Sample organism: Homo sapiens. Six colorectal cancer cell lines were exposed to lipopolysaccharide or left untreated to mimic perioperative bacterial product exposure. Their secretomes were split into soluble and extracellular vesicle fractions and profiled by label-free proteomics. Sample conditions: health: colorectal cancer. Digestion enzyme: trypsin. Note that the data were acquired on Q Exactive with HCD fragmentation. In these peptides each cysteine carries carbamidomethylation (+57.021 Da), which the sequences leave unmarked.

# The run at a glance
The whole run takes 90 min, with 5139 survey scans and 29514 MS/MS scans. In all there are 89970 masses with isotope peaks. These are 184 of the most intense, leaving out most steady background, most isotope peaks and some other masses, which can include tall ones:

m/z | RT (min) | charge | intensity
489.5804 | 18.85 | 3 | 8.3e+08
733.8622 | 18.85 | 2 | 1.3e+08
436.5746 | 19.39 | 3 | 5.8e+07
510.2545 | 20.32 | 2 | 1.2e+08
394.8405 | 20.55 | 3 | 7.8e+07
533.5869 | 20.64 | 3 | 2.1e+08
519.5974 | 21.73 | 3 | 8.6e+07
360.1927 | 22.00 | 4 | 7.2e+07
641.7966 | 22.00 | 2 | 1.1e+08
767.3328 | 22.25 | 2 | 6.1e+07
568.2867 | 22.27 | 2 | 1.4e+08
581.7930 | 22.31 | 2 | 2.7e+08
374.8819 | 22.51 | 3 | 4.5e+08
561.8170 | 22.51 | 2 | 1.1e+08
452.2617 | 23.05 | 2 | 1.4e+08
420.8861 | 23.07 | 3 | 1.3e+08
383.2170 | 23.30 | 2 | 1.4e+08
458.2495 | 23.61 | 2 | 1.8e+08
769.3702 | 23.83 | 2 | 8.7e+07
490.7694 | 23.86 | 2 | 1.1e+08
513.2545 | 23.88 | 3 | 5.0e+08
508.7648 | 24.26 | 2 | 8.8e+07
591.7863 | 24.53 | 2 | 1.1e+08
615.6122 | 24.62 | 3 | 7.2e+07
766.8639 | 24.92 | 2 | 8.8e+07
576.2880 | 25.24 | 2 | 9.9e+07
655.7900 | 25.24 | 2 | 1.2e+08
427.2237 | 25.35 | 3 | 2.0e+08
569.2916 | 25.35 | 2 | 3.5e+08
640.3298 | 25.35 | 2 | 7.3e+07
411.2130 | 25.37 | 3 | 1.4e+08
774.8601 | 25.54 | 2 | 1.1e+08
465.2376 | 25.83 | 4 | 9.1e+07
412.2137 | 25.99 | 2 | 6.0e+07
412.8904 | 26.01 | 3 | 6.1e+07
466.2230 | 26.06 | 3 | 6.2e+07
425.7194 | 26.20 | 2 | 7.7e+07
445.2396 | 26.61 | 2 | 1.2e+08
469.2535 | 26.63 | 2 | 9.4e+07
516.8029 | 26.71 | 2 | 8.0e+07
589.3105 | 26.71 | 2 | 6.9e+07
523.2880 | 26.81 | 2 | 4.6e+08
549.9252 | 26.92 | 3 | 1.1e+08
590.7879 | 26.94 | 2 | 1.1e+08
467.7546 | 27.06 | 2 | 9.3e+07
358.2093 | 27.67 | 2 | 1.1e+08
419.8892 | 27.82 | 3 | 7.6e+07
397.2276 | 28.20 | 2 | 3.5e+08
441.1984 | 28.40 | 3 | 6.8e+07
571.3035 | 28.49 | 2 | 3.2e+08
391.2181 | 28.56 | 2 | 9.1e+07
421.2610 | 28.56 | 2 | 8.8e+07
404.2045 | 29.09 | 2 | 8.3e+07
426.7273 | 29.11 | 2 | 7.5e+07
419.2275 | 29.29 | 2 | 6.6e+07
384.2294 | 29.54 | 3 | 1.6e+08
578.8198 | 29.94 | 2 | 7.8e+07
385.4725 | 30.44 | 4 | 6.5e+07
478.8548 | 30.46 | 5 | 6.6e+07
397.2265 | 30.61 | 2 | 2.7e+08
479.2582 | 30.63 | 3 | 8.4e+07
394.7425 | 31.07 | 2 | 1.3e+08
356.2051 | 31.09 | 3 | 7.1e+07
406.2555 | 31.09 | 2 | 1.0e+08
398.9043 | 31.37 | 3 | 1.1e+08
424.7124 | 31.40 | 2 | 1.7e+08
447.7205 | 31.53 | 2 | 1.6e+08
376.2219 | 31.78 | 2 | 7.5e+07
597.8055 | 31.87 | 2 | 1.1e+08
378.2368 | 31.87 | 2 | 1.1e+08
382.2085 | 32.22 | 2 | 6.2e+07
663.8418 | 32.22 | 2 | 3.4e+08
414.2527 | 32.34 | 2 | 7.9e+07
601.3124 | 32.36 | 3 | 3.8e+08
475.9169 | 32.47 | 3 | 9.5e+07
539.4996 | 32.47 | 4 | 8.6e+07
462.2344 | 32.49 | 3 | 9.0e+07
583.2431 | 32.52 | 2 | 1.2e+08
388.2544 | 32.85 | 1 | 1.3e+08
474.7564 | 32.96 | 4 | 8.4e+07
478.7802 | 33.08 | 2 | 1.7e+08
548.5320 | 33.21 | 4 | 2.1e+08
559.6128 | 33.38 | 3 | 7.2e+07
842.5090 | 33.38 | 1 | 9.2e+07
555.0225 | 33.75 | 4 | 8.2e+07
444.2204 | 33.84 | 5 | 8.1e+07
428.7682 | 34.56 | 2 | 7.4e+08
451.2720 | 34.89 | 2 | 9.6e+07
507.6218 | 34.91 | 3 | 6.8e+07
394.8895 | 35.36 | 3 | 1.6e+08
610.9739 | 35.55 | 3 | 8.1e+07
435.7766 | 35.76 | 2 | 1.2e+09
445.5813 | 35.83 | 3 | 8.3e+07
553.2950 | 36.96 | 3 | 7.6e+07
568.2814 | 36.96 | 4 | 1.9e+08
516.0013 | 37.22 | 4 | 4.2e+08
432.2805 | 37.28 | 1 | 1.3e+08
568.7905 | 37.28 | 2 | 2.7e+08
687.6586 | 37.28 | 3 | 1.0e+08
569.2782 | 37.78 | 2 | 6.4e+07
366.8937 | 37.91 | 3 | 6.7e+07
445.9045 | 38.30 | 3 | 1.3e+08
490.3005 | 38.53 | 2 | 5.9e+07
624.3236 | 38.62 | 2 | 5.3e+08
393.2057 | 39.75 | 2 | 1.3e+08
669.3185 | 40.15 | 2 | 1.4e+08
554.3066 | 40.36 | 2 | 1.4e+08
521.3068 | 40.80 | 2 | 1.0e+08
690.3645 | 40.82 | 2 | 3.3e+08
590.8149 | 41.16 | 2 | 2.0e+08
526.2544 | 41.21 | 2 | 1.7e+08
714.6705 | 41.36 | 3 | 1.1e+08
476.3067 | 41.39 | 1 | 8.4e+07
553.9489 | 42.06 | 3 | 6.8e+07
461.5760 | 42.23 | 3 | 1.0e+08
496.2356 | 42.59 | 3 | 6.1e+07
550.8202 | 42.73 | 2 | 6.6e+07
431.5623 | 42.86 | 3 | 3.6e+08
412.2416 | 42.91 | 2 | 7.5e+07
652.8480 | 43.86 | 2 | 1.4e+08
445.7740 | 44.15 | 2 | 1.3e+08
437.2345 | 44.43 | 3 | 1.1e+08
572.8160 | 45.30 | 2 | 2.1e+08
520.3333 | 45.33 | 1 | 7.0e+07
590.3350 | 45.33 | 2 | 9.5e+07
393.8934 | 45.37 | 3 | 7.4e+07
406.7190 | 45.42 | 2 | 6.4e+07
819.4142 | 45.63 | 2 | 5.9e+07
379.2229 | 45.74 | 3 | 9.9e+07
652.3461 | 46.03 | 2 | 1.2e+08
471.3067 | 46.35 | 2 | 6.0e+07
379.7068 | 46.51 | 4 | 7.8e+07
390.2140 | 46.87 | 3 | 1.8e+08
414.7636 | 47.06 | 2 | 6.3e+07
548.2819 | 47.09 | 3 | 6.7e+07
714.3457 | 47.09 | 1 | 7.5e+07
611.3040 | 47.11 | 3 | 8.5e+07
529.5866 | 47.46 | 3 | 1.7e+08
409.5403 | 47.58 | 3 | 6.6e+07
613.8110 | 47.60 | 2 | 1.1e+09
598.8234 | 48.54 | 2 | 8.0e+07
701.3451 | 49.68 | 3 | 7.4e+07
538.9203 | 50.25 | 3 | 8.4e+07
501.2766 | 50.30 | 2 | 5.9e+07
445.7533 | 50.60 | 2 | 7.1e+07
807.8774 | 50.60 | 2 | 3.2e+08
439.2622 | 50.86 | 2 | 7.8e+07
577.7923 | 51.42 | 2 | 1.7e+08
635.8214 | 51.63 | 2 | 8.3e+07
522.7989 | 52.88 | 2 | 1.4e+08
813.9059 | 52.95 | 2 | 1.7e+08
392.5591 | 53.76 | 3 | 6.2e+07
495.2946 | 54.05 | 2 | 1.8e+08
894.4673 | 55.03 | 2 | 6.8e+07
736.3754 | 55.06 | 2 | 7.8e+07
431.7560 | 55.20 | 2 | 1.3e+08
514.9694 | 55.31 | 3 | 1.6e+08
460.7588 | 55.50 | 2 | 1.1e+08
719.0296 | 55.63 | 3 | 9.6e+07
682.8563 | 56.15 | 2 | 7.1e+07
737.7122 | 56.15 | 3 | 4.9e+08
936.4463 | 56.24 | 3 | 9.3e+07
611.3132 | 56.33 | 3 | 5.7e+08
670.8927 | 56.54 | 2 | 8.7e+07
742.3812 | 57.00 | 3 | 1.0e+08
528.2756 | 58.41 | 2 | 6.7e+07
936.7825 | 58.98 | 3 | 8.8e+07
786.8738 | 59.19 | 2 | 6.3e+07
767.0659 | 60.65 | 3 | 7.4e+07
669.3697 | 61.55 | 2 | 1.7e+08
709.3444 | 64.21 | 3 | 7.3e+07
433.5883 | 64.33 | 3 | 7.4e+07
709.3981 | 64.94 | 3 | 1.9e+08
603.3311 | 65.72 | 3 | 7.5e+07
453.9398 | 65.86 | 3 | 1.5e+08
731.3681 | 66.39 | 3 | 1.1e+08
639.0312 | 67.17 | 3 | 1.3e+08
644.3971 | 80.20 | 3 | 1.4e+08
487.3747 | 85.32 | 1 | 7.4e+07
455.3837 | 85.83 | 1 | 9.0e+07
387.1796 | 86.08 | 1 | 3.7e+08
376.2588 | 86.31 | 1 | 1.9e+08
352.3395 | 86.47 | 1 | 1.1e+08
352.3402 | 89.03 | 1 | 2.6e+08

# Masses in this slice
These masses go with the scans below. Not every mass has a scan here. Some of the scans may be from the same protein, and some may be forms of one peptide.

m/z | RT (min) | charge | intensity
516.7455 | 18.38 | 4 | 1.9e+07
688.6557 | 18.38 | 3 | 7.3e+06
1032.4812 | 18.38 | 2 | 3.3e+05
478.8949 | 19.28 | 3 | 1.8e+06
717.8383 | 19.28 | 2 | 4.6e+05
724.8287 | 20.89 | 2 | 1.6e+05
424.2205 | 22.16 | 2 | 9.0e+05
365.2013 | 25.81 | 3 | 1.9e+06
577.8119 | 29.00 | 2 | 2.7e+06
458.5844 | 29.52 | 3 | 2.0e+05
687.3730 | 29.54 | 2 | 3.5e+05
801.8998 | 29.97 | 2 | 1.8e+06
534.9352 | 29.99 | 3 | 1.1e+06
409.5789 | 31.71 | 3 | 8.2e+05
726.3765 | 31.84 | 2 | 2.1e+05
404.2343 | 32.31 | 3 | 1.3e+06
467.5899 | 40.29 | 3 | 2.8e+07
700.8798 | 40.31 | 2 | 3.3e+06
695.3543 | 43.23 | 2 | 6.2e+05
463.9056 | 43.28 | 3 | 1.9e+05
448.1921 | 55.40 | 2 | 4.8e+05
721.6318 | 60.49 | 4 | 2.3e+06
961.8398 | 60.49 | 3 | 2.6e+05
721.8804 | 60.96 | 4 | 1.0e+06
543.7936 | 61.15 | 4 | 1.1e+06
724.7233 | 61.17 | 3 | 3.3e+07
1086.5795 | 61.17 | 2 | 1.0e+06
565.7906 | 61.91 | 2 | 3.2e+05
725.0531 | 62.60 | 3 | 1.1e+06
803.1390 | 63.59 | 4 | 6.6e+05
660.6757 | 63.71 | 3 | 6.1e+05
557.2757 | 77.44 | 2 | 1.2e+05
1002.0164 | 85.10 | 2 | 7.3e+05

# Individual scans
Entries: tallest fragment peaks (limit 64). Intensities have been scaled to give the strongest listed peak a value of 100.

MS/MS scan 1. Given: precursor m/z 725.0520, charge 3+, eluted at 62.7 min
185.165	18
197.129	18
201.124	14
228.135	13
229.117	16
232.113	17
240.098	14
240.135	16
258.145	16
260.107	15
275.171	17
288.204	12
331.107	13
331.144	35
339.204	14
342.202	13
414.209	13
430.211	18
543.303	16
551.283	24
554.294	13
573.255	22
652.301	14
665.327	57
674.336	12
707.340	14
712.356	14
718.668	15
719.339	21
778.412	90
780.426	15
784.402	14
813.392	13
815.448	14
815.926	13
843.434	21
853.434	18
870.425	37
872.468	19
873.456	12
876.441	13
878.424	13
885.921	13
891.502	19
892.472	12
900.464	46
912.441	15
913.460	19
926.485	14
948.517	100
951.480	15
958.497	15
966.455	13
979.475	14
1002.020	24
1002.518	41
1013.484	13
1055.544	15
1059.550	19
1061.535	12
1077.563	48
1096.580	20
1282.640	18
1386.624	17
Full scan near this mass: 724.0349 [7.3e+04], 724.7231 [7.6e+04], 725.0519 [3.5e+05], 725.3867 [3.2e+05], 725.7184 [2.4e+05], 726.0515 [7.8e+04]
Peak assignments:
- 197.129: int. PV
- 201.124: int. VQ(+0.98)-CO
- 228.135: int. IN
- 229.117: int. VQ(+0.98)
- 232.113: int. VC-CO
- 258.145: y2-NH3+
- 260.107: int. VC
- 275.171: y2+
- 331.144: b3+
- 430.211: b4+
- 543.303: b5+
- 551.283: y4+
- 665.327: y5+
- 778.412: y6+
- 815.448: a8+
- 815.926: y15++
- 843.434: b8+
- 872.468: y16++
- 891.502: y7+
- 900.464: b9+
- 948.517: y8+
- 1002.020: y18++
- 1002.518: y18++ 13C
- 1059.550: y9-H2O+
- 1077.563: y9+
- 1096.580: b11+
- 1282.640: b13+
First choice: AVCVLKGDGPVQ(+0.98)GIINFEQK (confident)

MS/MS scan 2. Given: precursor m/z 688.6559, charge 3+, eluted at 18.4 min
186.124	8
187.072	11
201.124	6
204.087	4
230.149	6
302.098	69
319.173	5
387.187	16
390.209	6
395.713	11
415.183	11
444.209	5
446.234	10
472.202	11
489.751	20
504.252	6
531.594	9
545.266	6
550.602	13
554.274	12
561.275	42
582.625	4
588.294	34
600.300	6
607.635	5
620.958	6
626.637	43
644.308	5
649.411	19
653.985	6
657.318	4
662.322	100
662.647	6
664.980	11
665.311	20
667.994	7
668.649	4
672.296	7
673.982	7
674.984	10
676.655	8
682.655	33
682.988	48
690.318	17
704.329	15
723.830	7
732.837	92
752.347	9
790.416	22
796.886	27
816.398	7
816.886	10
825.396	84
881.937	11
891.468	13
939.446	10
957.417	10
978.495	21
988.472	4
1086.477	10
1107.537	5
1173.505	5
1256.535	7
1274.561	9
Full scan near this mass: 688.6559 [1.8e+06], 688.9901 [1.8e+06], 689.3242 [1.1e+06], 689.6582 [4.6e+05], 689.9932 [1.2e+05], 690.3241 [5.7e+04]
Peak assignments:
- 186.124: int. GK
- 187.072: b2+
- 230.149: int. TK
- 302.098: b3+
- 319.173: y3+
- 387.187: a4+
- 390.209: y4+
- 395.713: y8++
- 415.183: b4+
- 444.209: a5+
- 446.234: y9++
- 472.202: b5+
- 489.751: y10++
- 504.252: y5+
- 545.266: y11-H2O++
- 554.274: y11++
- 561.275: y6+
- 588.294: y18+++
- 600.300: b6+
- 626.637: y19+++
- 644.308: y7-H2O+
- 657.318: b7+
- 662.322: y7+
- 664.980: y20+++
- 665.311: y20+++ 13C
- 682.655: precursor-H2O+++
- 682.988: precursor-NH3+++
- 704.329: y14++
- 723.830: y15-H2O++
- 732.837: y15++
- 752.347: b15++
- 790.416: y8+
- 796.886: y16++
- 816.398: y17-H2O++
- 816.886: y17-NH3++
- 825.396: y17++
- 881.937: y18++
- 891.468: y9+
- 939.446: y19++
- 957.417: b10+
- 978.495: y10+
- 1086.477: b11+
- 1107.537: y11+
- 1173.505: b12+
- 1256.535: b13-H2O+
- 1274.561: b13+
First choice: ADDLGKGGNEESTKTGNAGSR (confident)

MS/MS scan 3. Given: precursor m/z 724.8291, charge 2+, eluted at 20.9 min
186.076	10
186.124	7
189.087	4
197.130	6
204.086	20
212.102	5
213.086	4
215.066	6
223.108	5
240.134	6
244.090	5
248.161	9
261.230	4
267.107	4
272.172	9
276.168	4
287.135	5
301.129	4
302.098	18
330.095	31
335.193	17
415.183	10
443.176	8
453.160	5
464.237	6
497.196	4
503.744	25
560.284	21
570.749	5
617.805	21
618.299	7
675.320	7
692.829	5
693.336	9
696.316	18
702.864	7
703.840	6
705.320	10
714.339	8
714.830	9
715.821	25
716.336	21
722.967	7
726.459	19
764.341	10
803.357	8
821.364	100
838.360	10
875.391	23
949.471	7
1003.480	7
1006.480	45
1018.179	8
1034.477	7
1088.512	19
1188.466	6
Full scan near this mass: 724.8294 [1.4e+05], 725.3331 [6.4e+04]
Peak assignments:
- 186.124: int. GK
- 189.087: int. ST
- 215.066: b2+
- 248.161: y2+
- 302.098: a3+
- 330.095: b3+
- 335.193: y3+
- 415.183: a4+
- 443.176: b4+
- 464.237: y4+
- 503.744: y10++
- 560.284: y11++
- 617.805: y12++
- 675.320: y13++
- 715.821: precursor-H2O++
- 764.341: y7+
- 803.357: y8-H2O+
- 821.364: y8+
- 838.360: b9-H2O+
- 949.471: y9+
- 1006.480: y10+
First choice: (+27.99)-ADDLGKGGNEESTK (fairly confident)

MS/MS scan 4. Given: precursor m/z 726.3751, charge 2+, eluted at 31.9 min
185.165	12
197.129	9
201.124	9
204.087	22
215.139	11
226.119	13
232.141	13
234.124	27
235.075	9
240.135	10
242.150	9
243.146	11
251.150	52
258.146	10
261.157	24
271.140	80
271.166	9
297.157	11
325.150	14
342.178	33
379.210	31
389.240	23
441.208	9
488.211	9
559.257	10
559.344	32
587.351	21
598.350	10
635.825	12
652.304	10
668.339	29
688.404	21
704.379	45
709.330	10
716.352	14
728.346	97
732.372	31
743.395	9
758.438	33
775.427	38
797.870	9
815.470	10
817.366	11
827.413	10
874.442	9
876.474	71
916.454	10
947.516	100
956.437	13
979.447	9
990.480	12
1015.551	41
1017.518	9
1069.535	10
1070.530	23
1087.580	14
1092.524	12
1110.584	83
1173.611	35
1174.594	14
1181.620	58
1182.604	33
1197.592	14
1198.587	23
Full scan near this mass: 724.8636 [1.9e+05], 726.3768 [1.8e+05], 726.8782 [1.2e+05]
Peak assignments:
- 243.146: a3+
- 261.157: y2+
- 271.140: b3+
- 325.150: b4-NH3+
- 342.178: b4+
- 379.210: y8-H2O++
- 488.211: b5-NH3+
- 559.257: b6-NH3+
- 587.351: y6+
- 688.404: y7+
- 775.427: y8+
- 876.474: y9+
- 947.516: y10+
- 979.447: b11+
- 1092.524: b12+
- 1110.584: y11+
- 1173.611: b13-H2O+
- 1174.594: b13-NH3+
- 1181.620: y12+
First choice: GNVAYATSTGGIVNK (confident)

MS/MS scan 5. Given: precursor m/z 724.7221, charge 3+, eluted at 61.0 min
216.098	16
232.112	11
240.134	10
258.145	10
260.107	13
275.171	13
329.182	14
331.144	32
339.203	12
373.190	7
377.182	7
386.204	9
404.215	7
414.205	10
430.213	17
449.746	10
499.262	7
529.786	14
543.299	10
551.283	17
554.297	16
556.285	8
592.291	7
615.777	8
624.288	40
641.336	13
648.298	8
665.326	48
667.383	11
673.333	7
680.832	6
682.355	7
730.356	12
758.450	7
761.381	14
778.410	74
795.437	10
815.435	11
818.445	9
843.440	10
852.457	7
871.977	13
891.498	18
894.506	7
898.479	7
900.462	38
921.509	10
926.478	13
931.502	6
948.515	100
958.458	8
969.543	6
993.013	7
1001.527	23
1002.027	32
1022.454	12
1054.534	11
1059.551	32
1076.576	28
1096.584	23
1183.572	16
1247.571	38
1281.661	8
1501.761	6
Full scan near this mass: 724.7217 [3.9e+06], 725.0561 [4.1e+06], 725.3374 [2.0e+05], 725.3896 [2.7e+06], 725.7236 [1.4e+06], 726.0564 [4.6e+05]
Against scan 1, the neutral mass is about 0.99 Da lighter. The peaks in common include scan 1's b9+, b11+, y2+, y4+, y5+, y6+, y7+ and y8+. Moved by the same mass, divided by the ion's charge: that scan's b13+ to 1281.661, y9+ to 1076.576, y15++ to 815.435, y16++ to 871.977, y18++ to 1001.527.
Peak assignments:
- 232.112: int. VC-CO
- 258.145: y2-NH3+
- 260.107: int. VC
- 275.171: y2+
- 331.144: b3+
- 373.190: int. CVL
- 386.204: y3-H2O+
- 404.215: y3+
- 430.213: b4+
- 499.262: b10++
- 529.786: y9-H2O++
- 543.299: b5+
- 551.283: y4+
- 641.336: b13++
- 648.298: y5-NH3+
- 665.326: y5+
- 761.381: y6-NH3+
- 778.410: y6+
- 815.435: y15++
- 843.440: b8+
- 871.977: y16++
- 891.498: y7+
- 900.462: b9+
- 921.509: y17++
- 948.515: y8+
- 993.013: y18-NH3++
- 1001.527: y18++
- 1002.027: y18++ 13C
- 1059.551: y9-NH3+
- 1076.576: y9+
- 1096.584: b11+
- 1281.661: b13+
- 1501.761: y14+
First choice: AVCVLKGDGPVQGIINFEQK (confident)

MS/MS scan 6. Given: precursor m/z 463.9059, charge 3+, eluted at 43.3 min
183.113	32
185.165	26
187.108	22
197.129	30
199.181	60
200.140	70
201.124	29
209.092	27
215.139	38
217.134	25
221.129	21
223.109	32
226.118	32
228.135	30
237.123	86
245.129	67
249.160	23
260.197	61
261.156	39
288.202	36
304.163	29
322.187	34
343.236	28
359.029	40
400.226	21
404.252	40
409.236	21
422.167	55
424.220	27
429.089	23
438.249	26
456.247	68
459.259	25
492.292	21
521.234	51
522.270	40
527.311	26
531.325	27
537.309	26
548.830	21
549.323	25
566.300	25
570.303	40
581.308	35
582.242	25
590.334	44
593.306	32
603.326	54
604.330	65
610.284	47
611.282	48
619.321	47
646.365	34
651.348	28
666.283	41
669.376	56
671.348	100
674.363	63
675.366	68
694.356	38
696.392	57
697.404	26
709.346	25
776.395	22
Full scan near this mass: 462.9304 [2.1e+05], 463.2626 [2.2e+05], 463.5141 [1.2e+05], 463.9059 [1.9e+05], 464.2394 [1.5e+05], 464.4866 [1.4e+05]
Peak assignments:
- 226.118: y3++
- 322.187: y2+
- 424.220: y8-NH3++
- 522.270: y4+
- 593.306: y5+
- 694.356: y6+
- 776.395: y7-NH3+
First choice: IPEGEAVTAAEFR (fairly confident)

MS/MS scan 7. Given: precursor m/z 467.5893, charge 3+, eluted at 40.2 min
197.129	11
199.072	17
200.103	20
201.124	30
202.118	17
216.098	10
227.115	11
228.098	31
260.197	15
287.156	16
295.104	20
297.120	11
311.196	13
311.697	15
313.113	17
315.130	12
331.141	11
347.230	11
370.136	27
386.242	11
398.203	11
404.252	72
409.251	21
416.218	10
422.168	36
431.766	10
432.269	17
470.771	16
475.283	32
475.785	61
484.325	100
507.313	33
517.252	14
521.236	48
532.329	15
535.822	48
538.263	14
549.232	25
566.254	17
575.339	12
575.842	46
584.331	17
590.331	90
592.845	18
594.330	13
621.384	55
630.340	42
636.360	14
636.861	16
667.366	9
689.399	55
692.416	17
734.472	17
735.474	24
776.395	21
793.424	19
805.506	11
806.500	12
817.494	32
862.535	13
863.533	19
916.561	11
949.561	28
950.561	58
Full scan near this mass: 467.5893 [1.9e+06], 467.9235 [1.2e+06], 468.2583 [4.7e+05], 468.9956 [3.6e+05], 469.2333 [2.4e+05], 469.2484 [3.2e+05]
Peak assignments:
- 199.072: b2-H2O+
- 260.197: y2+
- 287.156: y5-NH3++
- 313.113: b3-H2O+
- 331.141: int. WGS
- 347.230: y3+
- 370.136: b4-H2O+
- 386.242: y4-H2O+
- 404.252: y4+
- 409.251: y7++
- 507.313: y9++
- 535.822: y10++
- 566.254: b6-H2O+
- 584.331: y11-NH3++
- 590.331: y5+
- 592.845: y11++
- 636.360: y12++
- 636.861: y12++ 13C
- 689.399: y6+
- 793.424: b8-H2O+
- 817.494: y7+
- 916.561: y8+
First choice: ESNGPVKVWGSIK (confident)

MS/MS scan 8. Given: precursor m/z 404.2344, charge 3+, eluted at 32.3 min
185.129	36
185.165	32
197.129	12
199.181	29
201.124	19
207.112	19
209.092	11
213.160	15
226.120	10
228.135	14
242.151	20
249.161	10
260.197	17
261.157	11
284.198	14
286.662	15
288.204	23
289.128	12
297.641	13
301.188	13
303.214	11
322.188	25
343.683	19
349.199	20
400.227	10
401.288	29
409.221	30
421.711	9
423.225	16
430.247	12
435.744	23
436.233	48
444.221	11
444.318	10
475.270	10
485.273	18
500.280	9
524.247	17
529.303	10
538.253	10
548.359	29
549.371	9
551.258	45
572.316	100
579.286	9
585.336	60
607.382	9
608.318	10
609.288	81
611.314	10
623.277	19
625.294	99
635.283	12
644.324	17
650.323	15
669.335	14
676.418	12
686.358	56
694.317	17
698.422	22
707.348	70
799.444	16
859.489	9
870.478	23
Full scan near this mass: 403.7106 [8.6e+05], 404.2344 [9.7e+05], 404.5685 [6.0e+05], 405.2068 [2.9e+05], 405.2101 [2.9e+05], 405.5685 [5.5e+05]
Peak assignments:
- 242.151: b3+
- 284.198: int. ALV
- 286.662: y5++
- 303.214: y2+
- 343.683: y6++
- 400.227: y7++
- 435.744: y8++
- 485.273: y9++
- 572.316: y5+
- 669.335: y6-NH3+
- 686.358: y6+
- 799.444: y7+
- 870.478: y8+
First choice: GALVAINPGDRK (confident)

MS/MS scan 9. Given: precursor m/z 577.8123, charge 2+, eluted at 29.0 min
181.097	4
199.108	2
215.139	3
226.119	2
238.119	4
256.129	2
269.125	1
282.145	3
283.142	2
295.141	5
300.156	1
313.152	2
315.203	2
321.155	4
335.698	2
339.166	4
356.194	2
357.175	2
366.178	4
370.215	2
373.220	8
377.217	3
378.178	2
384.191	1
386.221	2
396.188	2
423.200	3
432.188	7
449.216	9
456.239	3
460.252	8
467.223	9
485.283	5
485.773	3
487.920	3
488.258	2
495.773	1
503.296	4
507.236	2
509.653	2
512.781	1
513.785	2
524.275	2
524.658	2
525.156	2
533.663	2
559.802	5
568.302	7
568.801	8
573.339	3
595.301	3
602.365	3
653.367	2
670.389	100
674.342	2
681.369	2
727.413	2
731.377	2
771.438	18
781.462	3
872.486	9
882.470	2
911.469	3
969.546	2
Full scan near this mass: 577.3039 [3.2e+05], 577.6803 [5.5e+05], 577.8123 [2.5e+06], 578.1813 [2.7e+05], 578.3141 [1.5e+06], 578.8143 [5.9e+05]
Peak assignments:
- 181.097: int. PT-H2O
- 199.108: int. PT
- 238.119: int. GPT-H2O
- 256.129: int. GPT
- 282.145: int. PTT-H2O
- 283.142: b4+
- 300.156: int. PTT
- 313.152: int. GGPT
- 335.698: y6++
- 356.194: y3-NH3+
- 366.178: b5-H2O+
- 373.220: y3+
- 377.217: y7-H2O++
- 384.191: b5+
- 386.221: y7++
- 460.252: y4+
- 467.223: b6-H2O+
- 513.785: y10++
- 568.801: precursor-H2O++
- 573.339: y5+
- 653.367: y6-NH3+
- 670.389: y6+
- 771.438: y7+
- 872.486: y8+
- 969.546: y9+
First choice: AGGPTTPLSPTR (confident)

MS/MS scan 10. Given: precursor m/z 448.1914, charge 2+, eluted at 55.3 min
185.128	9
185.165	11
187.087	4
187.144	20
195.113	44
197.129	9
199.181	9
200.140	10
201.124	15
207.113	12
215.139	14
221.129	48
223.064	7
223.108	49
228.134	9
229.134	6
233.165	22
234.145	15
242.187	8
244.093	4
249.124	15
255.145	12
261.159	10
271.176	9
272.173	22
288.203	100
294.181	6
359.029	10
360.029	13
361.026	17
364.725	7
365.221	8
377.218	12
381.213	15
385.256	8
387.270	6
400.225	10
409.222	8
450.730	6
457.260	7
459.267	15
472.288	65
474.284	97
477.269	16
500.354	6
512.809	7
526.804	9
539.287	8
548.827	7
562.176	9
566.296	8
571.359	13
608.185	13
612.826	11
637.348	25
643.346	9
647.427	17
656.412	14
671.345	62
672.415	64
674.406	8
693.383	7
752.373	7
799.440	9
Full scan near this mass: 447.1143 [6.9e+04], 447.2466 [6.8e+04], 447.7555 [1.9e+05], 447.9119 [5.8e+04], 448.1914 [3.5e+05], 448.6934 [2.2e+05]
Peak assignments: no assignments
First choice: no confident match

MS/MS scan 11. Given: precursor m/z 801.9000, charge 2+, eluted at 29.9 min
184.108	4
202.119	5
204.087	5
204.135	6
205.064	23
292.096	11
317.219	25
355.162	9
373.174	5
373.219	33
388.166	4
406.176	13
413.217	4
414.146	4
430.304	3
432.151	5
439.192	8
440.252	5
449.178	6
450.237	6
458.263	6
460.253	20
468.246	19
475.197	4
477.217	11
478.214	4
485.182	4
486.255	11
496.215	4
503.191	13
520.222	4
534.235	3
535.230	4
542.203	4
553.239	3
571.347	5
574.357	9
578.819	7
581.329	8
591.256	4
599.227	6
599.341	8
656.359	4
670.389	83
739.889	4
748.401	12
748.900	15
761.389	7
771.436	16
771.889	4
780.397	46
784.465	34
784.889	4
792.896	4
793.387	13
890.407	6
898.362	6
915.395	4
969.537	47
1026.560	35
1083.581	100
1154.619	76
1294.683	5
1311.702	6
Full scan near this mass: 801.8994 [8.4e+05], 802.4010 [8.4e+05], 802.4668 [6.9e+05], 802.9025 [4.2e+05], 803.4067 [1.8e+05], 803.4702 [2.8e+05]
Relative to scan 9, this peptide measures about 448.18 Da heavier. Shared peaks include scan 9's y3+, y4+, y6+, y7+ and y9+.
Peak assignments:
- 205.064: b2+
- 292.096: b3+
- 373.219: y3+
- 432.151: b4-NH3+
- 449.178: b4+
- 460.253: y4+
- 503.191: b5-NH3+
- 520.222: b5+
- 656.359: y13++
- 670.389: y6+
- 771.436: y7+
- 792.896: precursor-H2O++
- 793.387: precursor-NH3++
- 915.395: b10-H2O+
- 969.537: y9+
- 1026.560: y10+
- 1083.581: y11+
- 1154.619: y12+
- 1294.683: y13-NH3+
- 1311.702: y13+
First choice: M(+15.99)GSR(+0.98)AGGPTTPLSPTR (fairly confident)

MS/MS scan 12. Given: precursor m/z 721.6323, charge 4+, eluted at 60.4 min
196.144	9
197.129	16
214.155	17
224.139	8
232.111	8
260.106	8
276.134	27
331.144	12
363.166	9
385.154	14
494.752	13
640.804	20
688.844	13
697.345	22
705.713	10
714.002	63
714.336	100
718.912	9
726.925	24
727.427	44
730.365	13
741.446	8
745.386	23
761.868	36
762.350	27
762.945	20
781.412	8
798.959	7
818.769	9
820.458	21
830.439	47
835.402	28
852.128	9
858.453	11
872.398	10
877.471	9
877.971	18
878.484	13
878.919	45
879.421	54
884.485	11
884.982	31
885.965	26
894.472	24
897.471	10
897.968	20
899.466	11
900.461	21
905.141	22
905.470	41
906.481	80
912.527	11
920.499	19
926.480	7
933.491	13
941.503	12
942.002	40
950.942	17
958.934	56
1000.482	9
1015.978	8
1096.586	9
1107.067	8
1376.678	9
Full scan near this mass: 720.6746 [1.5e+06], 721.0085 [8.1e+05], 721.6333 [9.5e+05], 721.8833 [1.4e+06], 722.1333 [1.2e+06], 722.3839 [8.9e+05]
Relative to scan 5, the neutral mass is about 711.36 Da heavier. The peaks in common include scan 5's b3+, b9+ and b11+. Shifted by that mass: scan 5's y5+ to 1376.678 (y12+ here).
Peak assignments:
- 331.144: b3+
- 688.844: y12++
- 730.365: y7+
- 745.386: y13++
- 818.769: y23+++
- 830.439: y15++
- 858.453: y8+
- 884.982: b17++
- 885.965: y16-NH3++
- 894.472: y16++
- 900.461: b9+
- 905.141: y25+++
- 905.470: y25+++ 13C
- 1096.586: b11+
- 1107.067: y21++
- 1376.678: y12+
First choice: AVCVLKGDGPVQGIINFEQKESNGPVK (fairly confident)

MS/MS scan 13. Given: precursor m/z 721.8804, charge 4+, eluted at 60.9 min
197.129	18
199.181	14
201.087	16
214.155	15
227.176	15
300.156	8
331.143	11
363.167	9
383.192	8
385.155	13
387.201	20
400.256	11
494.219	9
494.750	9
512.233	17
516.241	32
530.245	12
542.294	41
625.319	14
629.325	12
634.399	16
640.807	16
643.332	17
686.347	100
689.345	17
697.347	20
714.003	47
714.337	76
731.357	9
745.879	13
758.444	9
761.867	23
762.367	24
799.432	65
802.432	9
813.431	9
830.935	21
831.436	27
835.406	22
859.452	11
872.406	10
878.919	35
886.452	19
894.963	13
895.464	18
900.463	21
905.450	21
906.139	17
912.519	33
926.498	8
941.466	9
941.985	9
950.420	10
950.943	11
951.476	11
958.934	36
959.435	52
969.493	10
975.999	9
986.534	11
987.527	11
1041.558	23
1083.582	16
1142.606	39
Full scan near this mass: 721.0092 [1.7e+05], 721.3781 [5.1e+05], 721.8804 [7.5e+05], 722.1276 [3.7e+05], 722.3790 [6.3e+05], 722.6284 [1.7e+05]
Against scan 12, the neutral mass is about 0.99 Da heavier. Shared peaks include that scan's b3+ and b9+. Shifted by that mass, divided by the ion's charge: that scan's y7+ to 731.357, y8+ to 859.452, y12++ to 689.345, y13++ to 745.879, y15++ to 830.935.
Peak assignments:
- 331.143: b3+
- 400.256: y4+
- 689.345: y12++
- 714.337: y7-NH3+
- 731.357: y7+
- 745.879: y13++
- 802.432: y14++
- 830.935: y15++
- 831.436: y15++ 13C
- 859.452: y8+
- 886.452: y16-NH3++
- 894.963: y16++
- 895.464: y16++ 13C
- 900.463: b9+
- 969.493: y9-H2O+
- 987.527: y9+
First choice: AVCVLKGDGPVQGIINFEQKESN(+0.98)GPVK (fairly confident)

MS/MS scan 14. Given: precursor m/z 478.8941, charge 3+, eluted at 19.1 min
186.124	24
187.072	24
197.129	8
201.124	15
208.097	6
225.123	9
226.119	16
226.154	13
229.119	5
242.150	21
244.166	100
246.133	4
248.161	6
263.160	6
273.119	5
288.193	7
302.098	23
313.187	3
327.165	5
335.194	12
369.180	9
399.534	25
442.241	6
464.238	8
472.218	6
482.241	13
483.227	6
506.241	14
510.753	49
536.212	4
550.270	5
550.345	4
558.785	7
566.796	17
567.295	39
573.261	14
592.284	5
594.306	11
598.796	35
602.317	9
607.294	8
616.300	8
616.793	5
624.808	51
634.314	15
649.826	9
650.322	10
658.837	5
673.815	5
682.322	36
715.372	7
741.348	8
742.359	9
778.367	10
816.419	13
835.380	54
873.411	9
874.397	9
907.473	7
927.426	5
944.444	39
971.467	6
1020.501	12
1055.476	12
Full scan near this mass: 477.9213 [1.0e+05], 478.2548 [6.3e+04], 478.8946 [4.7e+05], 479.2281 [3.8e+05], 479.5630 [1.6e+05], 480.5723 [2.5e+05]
Relative to scan 3, this peptide measures about 13.98 Da lighter. The peaks in common include that scan's y2+, y3+ and y4+.
Peak assignments:
- 187.072: b2+
- 248.161: y2+
- 302.098: b3+
- 335.194: y3+
- 464.238: y4+
- 482.241: y9++
- 510.753: y10++
- 558.785: y11-NH3++
- 567.295: y11++
- 607.294: y5+
- 616.300: y12-NH3++
- 624.808: y12++
- 673.815: y13-NH3++
- 682.322: y13++
- 778.367: y7+
- 835.380: y8+
- 1020.501: y10+
First choice: ADDLGKGGNE(+14.02)ESTK (fairly confident); or ADDLGKGGNEE(+14.02)STK (doubtful)
The fragments leave the site open.

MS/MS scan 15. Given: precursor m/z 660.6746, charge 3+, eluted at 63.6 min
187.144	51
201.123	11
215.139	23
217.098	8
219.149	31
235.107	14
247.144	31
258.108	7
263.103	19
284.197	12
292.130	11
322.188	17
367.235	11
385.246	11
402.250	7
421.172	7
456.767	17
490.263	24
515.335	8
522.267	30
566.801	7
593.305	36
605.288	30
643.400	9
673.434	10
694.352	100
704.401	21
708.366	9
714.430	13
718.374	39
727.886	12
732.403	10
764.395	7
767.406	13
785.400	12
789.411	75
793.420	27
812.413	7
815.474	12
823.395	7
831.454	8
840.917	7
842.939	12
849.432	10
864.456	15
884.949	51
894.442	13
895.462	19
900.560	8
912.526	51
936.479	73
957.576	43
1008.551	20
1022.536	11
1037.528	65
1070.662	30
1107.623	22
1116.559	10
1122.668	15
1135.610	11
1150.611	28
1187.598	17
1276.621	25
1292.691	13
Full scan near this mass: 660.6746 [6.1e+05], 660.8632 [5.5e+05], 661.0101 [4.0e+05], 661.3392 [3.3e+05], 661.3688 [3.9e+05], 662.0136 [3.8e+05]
Relative to scan 6, the neutral mass is about 590.31 Da heavier. Shared peaks include that scan's y2+, y4+, y5+ and y6+.
Peak assignments:
- 235.107: a2+
- 258.108: int. GEA
- 263.103: b2+
- 322.188: y2+
- 522.267: y4+
- 593.305: y5+
- 694.352: y6+
- 704.401: b6+
- 793.420: y7+
- 864.456: y8+
- 894.442: b17-H2O++
- 1116.559: b10+
- 1187.598: b11+
- 1276.621: y12+
First choice: FDLSKIPEGEAVTAAEFR (fairly confident)

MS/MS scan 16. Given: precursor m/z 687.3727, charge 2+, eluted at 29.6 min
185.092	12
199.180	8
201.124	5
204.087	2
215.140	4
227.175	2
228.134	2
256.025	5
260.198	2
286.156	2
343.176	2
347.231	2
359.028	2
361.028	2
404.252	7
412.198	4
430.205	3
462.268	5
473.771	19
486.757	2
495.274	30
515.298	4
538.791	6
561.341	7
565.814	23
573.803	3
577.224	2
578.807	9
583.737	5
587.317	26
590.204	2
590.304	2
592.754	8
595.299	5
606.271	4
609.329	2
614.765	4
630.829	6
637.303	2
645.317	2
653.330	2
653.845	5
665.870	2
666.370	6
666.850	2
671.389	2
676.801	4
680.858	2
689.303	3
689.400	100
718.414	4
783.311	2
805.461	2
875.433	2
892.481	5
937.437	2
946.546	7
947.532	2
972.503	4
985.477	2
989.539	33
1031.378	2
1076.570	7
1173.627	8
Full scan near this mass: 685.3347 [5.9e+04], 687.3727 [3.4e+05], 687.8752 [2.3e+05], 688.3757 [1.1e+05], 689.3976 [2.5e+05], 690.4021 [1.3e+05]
Peak assignments:
- 201.124: b2+
- 462.268: y4+
- 486.757: y9-NH3++
- 495.274: y9++
- 538.791: y10++
- 561.341: y5+
- 578.807: y11-NH3++
- 587.317: y11++
- 630.829: y12++
- 718.414: y6+
- 805.461: y7+
- 892.481: y8+
- 972.503: y9-NH3+
- 989.539: y9+
- 1076.570: y10+
- 1173.627: y11+
First choice: LSPSPSSR(+0.98)VTVSR (fairly confident)

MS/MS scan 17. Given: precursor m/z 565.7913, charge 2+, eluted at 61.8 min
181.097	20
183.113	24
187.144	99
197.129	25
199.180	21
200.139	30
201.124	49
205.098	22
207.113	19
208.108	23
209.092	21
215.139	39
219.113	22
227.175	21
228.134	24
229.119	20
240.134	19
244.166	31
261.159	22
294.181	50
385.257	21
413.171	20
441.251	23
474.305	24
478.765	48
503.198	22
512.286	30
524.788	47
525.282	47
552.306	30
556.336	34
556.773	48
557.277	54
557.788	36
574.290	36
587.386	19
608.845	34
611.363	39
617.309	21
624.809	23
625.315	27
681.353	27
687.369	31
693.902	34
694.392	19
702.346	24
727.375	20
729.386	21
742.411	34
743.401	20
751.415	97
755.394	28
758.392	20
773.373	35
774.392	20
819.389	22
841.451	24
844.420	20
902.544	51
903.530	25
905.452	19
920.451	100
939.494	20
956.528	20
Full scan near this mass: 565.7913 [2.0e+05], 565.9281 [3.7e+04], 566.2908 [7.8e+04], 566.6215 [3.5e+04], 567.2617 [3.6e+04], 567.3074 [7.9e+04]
Peak assignments:
- 208.108: b2-H2O+
- 209.092: b2-NH3+
- 294.181: y2+
- 441.251: y3+
- 503.198: b4-NH3+
- 512.286: y4+
- 557.277: precursor-NH3++
- 611.363: y5+
- 694.392: y6-CH4SO+
- 758.392: y6+
- 819.389: b7-H2O+
- 905.452: y7+
First choice: QPFM(+15.99)VAFFK (confident)

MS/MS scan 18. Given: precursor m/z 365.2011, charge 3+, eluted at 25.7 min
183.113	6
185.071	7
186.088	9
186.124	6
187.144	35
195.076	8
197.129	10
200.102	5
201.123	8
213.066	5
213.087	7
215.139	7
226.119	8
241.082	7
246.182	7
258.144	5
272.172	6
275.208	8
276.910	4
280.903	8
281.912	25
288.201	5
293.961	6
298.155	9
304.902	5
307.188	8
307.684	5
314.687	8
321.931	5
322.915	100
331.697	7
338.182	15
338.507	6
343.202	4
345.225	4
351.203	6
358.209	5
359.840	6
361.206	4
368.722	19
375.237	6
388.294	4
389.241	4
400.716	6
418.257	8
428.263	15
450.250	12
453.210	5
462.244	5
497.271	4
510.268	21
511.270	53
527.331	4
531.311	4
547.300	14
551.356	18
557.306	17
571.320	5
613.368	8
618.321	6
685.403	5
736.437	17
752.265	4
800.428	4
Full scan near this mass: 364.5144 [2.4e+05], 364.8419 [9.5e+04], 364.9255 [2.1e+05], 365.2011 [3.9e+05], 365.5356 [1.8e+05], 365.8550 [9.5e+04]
Peak assignments:
- 241.082: b2-H2O+
- 275.208: y2+
- 331.697: y5-NH3++
- 368.722: y6++
- 388.294: y3+
- 418.257: y7++
- 547.300: precursor++
- 551.356: y4+
- 736.437: y6+
First choice: EEVGQYLKK (fairly confident)

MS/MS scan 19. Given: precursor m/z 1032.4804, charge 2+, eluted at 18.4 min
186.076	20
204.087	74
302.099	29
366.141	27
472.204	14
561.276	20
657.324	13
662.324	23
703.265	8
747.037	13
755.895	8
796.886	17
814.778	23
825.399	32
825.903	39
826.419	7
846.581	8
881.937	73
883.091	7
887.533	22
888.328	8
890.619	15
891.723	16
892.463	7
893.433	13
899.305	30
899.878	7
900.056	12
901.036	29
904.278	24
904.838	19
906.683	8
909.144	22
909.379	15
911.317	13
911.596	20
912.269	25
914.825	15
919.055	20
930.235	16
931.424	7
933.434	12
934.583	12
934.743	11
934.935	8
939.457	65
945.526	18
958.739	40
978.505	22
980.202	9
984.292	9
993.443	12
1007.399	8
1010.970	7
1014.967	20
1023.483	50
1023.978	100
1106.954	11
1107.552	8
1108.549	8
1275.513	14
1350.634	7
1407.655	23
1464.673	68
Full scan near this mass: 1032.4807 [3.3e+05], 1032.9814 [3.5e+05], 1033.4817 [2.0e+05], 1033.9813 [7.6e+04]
The same neutral mass as scan 2, in a different charge state and at about the same time. Recurring here: that scan's y6+, y7+, y10+, y11+, y16++, y17++, y18++ and y19++.
Peak assignments:
- 302.099: b3+
- 472.204: b5+
- 561.276: y6+
- 657.324: b7+
- 662.324: y7+
- 796.886: y16++
- 825.399: y17++
- 825.903: y17++ 13C
- 881.937: y18++
- 939.457: y19++
- 978.505: y10+
- 1023.483: precursor-H2O++
- 1023.978: precursor-NH3++
- 1107.552: y11+
- 1108.549: y11+ 13C
- 1350.634: y13+
- 1407.655: y14+
- 1464.673: y15+
First choice: ADDLGKGGNEESTKTGNAGSR (confident)

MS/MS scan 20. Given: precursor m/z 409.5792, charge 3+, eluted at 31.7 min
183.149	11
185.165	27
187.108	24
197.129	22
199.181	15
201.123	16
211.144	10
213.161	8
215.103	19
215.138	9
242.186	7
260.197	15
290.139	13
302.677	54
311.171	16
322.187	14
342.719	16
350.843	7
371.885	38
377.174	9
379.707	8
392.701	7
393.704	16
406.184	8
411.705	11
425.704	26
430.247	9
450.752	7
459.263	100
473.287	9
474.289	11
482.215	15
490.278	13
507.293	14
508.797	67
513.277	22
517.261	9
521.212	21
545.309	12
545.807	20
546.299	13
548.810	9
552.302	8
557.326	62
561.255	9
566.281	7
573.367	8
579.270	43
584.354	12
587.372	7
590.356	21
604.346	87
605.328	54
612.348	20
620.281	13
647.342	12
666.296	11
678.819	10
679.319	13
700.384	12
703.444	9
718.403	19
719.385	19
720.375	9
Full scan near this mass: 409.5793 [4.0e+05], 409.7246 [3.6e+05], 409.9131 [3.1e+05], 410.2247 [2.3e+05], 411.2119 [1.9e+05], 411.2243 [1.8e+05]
Peak assignments:
- 183.149: a2+
- 211.144: b2+
- 371.885: y10+++
- 450.752: y8-NH3++
- 459.263: y8++
- 508.797: y9++
- 548.810: y10-NH3++
- 557.326: y10++
- 612.348: y5-H2O+
- 700.384: y6-NH3+
First choice: LPVSLSEGRLR (fairly confident)

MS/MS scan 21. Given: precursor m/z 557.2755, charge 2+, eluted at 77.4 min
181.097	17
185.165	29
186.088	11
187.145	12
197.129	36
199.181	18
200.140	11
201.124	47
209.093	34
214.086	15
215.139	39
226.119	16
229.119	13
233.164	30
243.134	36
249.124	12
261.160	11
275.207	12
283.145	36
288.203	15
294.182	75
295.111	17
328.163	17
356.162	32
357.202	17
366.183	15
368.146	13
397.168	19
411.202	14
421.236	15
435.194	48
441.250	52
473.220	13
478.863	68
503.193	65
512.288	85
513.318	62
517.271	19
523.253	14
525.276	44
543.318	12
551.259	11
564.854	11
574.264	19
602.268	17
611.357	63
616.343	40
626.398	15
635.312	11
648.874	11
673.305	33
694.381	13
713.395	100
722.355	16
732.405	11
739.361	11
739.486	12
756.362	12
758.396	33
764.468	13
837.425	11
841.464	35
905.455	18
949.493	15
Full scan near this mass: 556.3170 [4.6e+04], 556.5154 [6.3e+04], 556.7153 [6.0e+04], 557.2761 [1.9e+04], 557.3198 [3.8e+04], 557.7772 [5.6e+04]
Relative to scan 17, this peptide measures about 17.03 Da lighter. Shared peaks include that scan's y2+, y3+, y4+, y5+, y6+ and y7+.
Peak assignments:
- 181.097: a2+
- 209.093: b2+
- 294.182: y2+
- 328.163: a3+
- 356.162: b3+
- 366.183: int. AFF
- 441.250: y3+
- 503.193: b4+
- 512.288: y4+
- 525.276: precursor-CH4SO++
- 602.268: b5+
- 611.357: y5+
- 673.305: b6+
- 758.396: y6+
- 841.464: y7-CH4SO+
- 905.455: y7+
First choice: (-17.03)-QPFM(+15.99)VAFFK (confident)

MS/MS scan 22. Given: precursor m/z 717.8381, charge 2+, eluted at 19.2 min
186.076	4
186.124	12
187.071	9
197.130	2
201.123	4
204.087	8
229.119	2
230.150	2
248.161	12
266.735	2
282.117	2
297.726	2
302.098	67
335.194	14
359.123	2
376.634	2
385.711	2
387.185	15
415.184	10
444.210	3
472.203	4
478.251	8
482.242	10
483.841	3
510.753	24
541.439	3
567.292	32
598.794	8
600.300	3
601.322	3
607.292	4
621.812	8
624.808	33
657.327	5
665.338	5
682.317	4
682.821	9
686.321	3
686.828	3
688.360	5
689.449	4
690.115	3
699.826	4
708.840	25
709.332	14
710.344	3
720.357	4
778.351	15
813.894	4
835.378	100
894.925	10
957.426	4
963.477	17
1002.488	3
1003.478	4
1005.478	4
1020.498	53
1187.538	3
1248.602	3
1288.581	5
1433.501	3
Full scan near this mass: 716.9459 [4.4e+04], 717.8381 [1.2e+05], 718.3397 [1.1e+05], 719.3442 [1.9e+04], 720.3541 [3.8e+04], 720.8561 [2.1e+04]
The same neutral mass as scan 14, at another charge and at about the same time. A modification may sit on another residue here, which would move the fragments between the two sites. Shared peaks include that scan's y7+, y8+, y9++, y10+, y10++, y11++, y12++ and y13++.
Peak assignments:
- 186.124: int. GK
- 187.071: b2+
- 201.123: int. DL-CO
- 229.119: int. DL
- 230.150: y2-H2O+
- 248.161: y2+
- 302.098: b3+
- 335.194: y3+
- 387.185: a4+
- 415.184: b4+
- 444.210: a5+
- 472.203: b5+
- 478.251: y4+
- 482.242: y9++
- 510.753: y10++
- 567.292: y11++
- 600.300: b6+
- 607.292: y5+
- 624.808: y12++
- 657.327: b7+
- 682.317: y13++
- 708.840: precursor-H2O++
- 709.332: precursor-NH3++
- 778.351: y7+
- 835.378: y8+
- 957.426: b10+
- 963.477: y9+
- 1002.488: y10-H2O+
- 1003.478: y10-NH3+
- 1020.498: y10+
- 1248.602: y12+
- 1288.581: b13+
First choice: ADDLGKGGNEE(+14.02)STK (fairly confident)

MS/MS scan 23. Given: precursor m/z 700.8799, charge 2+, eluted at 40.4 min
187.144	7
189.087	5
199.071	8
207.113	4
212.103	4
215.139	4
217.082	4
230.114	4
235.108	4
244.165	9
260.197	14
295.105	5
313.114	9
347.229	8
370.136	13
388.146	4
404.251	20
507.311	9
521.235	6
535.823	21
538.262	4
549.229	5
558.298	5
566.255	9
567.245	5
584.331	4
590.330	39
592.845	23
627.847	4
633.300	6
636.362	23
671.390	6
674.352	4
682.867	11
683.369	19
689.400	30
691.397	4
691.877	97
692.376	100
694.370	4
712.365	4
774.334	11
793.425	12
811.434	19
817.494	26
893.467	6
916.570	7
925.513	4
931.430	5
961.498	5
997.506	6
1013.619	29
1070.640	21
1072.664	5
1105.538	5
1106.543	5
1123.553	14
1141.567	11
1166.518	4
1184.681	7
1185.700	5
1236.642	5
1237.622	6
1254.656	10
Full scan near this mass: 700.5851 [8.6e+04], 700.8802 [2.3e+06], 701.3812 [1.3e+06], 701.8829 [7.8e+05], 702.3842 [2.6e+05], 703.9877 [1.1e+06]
The same neutral mass as scan 7, at another charge and at about the same time. Recurring here: scan 7's y5+, y6+, y7+, y8+, y9++, y10++, y11++ and y12++.
Peak assignments:
- 189.087: a2+
- 199.071: b2-H2O+
- 217.082: b2+
- 260.197: y2+
- 313.114: b3-H2O+
- 347.229: y3+
- 370.136: b4-H2O+
- 388.146: b4+
- 404.251: y4+
- 507.311: y9++
- 535.823: y10++
- 566.255: b6-H2O+
- 567.245: b6-NH3+
- 584.331: y11-NH3++
- 590.330: y5+
- 592.845: y11++
- 627.847: y12-NH3++
- 636.362: y12++
- 671.390: y6-H2O+
- 689.400: y6+
- 691.877: precursor-H2O++
- 692.376: precursor-NH3++
- 712.365: b7+
- 793.425: b8-H2O+
- 811.434: b8+
- 817.494: y7+
- 916.570: y8+
- 997.506: b9+
- 1013.619: y9+
- 1070.640: y10+
- 1123.553: b11-H2O+
- 1141.567: b11+
- 1184.681: y11+
- 1236.642: b12-H2O+
- 1237.622: b12-NH3+
- 1254.656: b12+
First choice: ESNGPVKVWGSIK (confident)

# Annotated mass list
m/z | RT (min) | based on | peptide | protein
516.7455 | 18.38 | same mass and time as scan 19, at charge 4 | ADDLGKGGNEESTKTGNAGSR | SOD1
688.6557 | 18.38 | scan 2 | ADDLGKGGNEESTKTGNAGSR | SOD1
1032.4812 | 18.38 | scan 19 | ADDLGKGGNEESTKTGNAGSR | SOD1
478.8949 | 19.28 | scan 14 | ADDLGKGGNE(+14.02)ESTK (site uncertain) | SOD1
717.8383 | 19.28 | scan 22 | ADDLGKGGNEE(+14.02)STK | SOD1
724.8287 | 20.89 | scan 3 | (+27.99)-ADDLGKGGNEESTK | SOD1
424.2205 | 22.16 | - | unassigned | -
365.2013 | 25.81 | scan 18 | EEVGQYLKK | PTRHD1
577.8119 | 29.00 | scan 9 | AGGPTTPLSPTR | LMNB1
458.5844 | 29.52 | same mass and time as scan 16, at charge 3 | LSPSPSSR(+0.98)VTVSR | LMNB1 (or a close relative)
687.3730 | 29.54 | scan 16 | LSPSPSSR(+0.98)VTVSR | LMNB1 (or a close relative)
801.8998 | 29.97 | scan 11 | M(+15.99)GSR(+0.98)AGGPTTPLSPTR | LMNB1
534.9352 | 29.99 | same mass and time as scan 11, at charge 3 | M(+15.99)GSR(+0.98)AGGPTTPLSPTR | LMNB1
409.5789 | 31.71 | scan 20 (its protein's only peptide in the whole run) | LPVSLSEGRLR | FCGBP (rests on one peptide)
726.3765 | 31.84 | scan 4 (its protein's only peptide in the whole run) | GNVAYATSTGGIVNK | ASRGL1 (rests on one peptide)
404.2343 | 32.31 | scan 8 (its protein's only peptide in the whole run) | GALVAINPGDRK | TPMT (rests on one peptide)
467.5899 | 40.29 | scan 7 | ESNGPVKVWGSIK | SOD1
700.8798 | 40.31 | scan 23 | ESNGPVKVWGSIK | SOD1
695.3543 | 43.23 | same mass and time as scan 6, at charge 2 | IPEGEAVTAAEFR | BMP7
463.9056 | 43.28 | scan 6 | IPEGEAVTAAEFR | BMP7
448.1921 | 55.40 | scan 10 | unassigned | -
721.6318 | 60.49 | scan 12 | AVCVLKGDGPVQGIINFEQKESNGPVK | SOD1
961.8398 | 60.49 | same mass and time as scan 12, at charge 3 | AVCVLKGDGPVQGIINFEQKESNGPVK | SOD1
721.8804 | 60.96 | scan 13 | AVCVLKGDGPVQGIINFEQKESN(+0.98)GPVK | SOD1
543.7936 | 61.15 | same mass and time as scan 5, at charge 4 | AVCVLKGDGPVQGIINFEQK | SOD1
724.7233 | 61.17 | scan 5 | AVCVLKGDGPVQGIINFEQK | SOD1
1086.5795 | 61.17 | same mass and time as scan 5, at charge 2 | AVCVLKGDGPVQGIINFEQK | SOD1
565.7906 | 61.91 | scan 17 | QPFM(+15.99)VAFFK | BMP7 (or a close relative)
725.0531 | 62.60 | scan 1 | AVCVLKGDGPVQ(+0.98)GIINFEQK | SOD1
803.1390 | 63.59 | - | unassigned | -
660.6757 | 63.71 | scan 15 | FDLSKIPEGEAVTAAEFR | BMP7
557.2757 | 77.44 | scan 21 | (-17.03)-QPFM(+15.99)VAFFK | BMP7 (or a close relative)
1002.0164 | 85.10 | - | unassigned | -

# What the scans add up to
- Scans 1, 2, 3, 5, 7, 12, 13, 14, 19, 22 and 23: 5 peptides of Superoxide dismutase [Cu-Zn] (SOD1, P00441). These scans cover residues 5-37 and 124-144 of its 154 residues.
- Scans 6, 15, 17 and 21: 3 peptides of Bone morphogenetic protein 7 (BMP7, P18075). These scans cover residues 158-175 and 274-282 of its 431 residues. 1 of the peptides could also come from a close relative.
- Scans 9, 11 and 16: 3 peptides of Lamin-B1 (LMNB1, P20700). These scans cover residues 11-26 and 390-402 of its 586 residues. 1 of the peptides could also come from a close relative.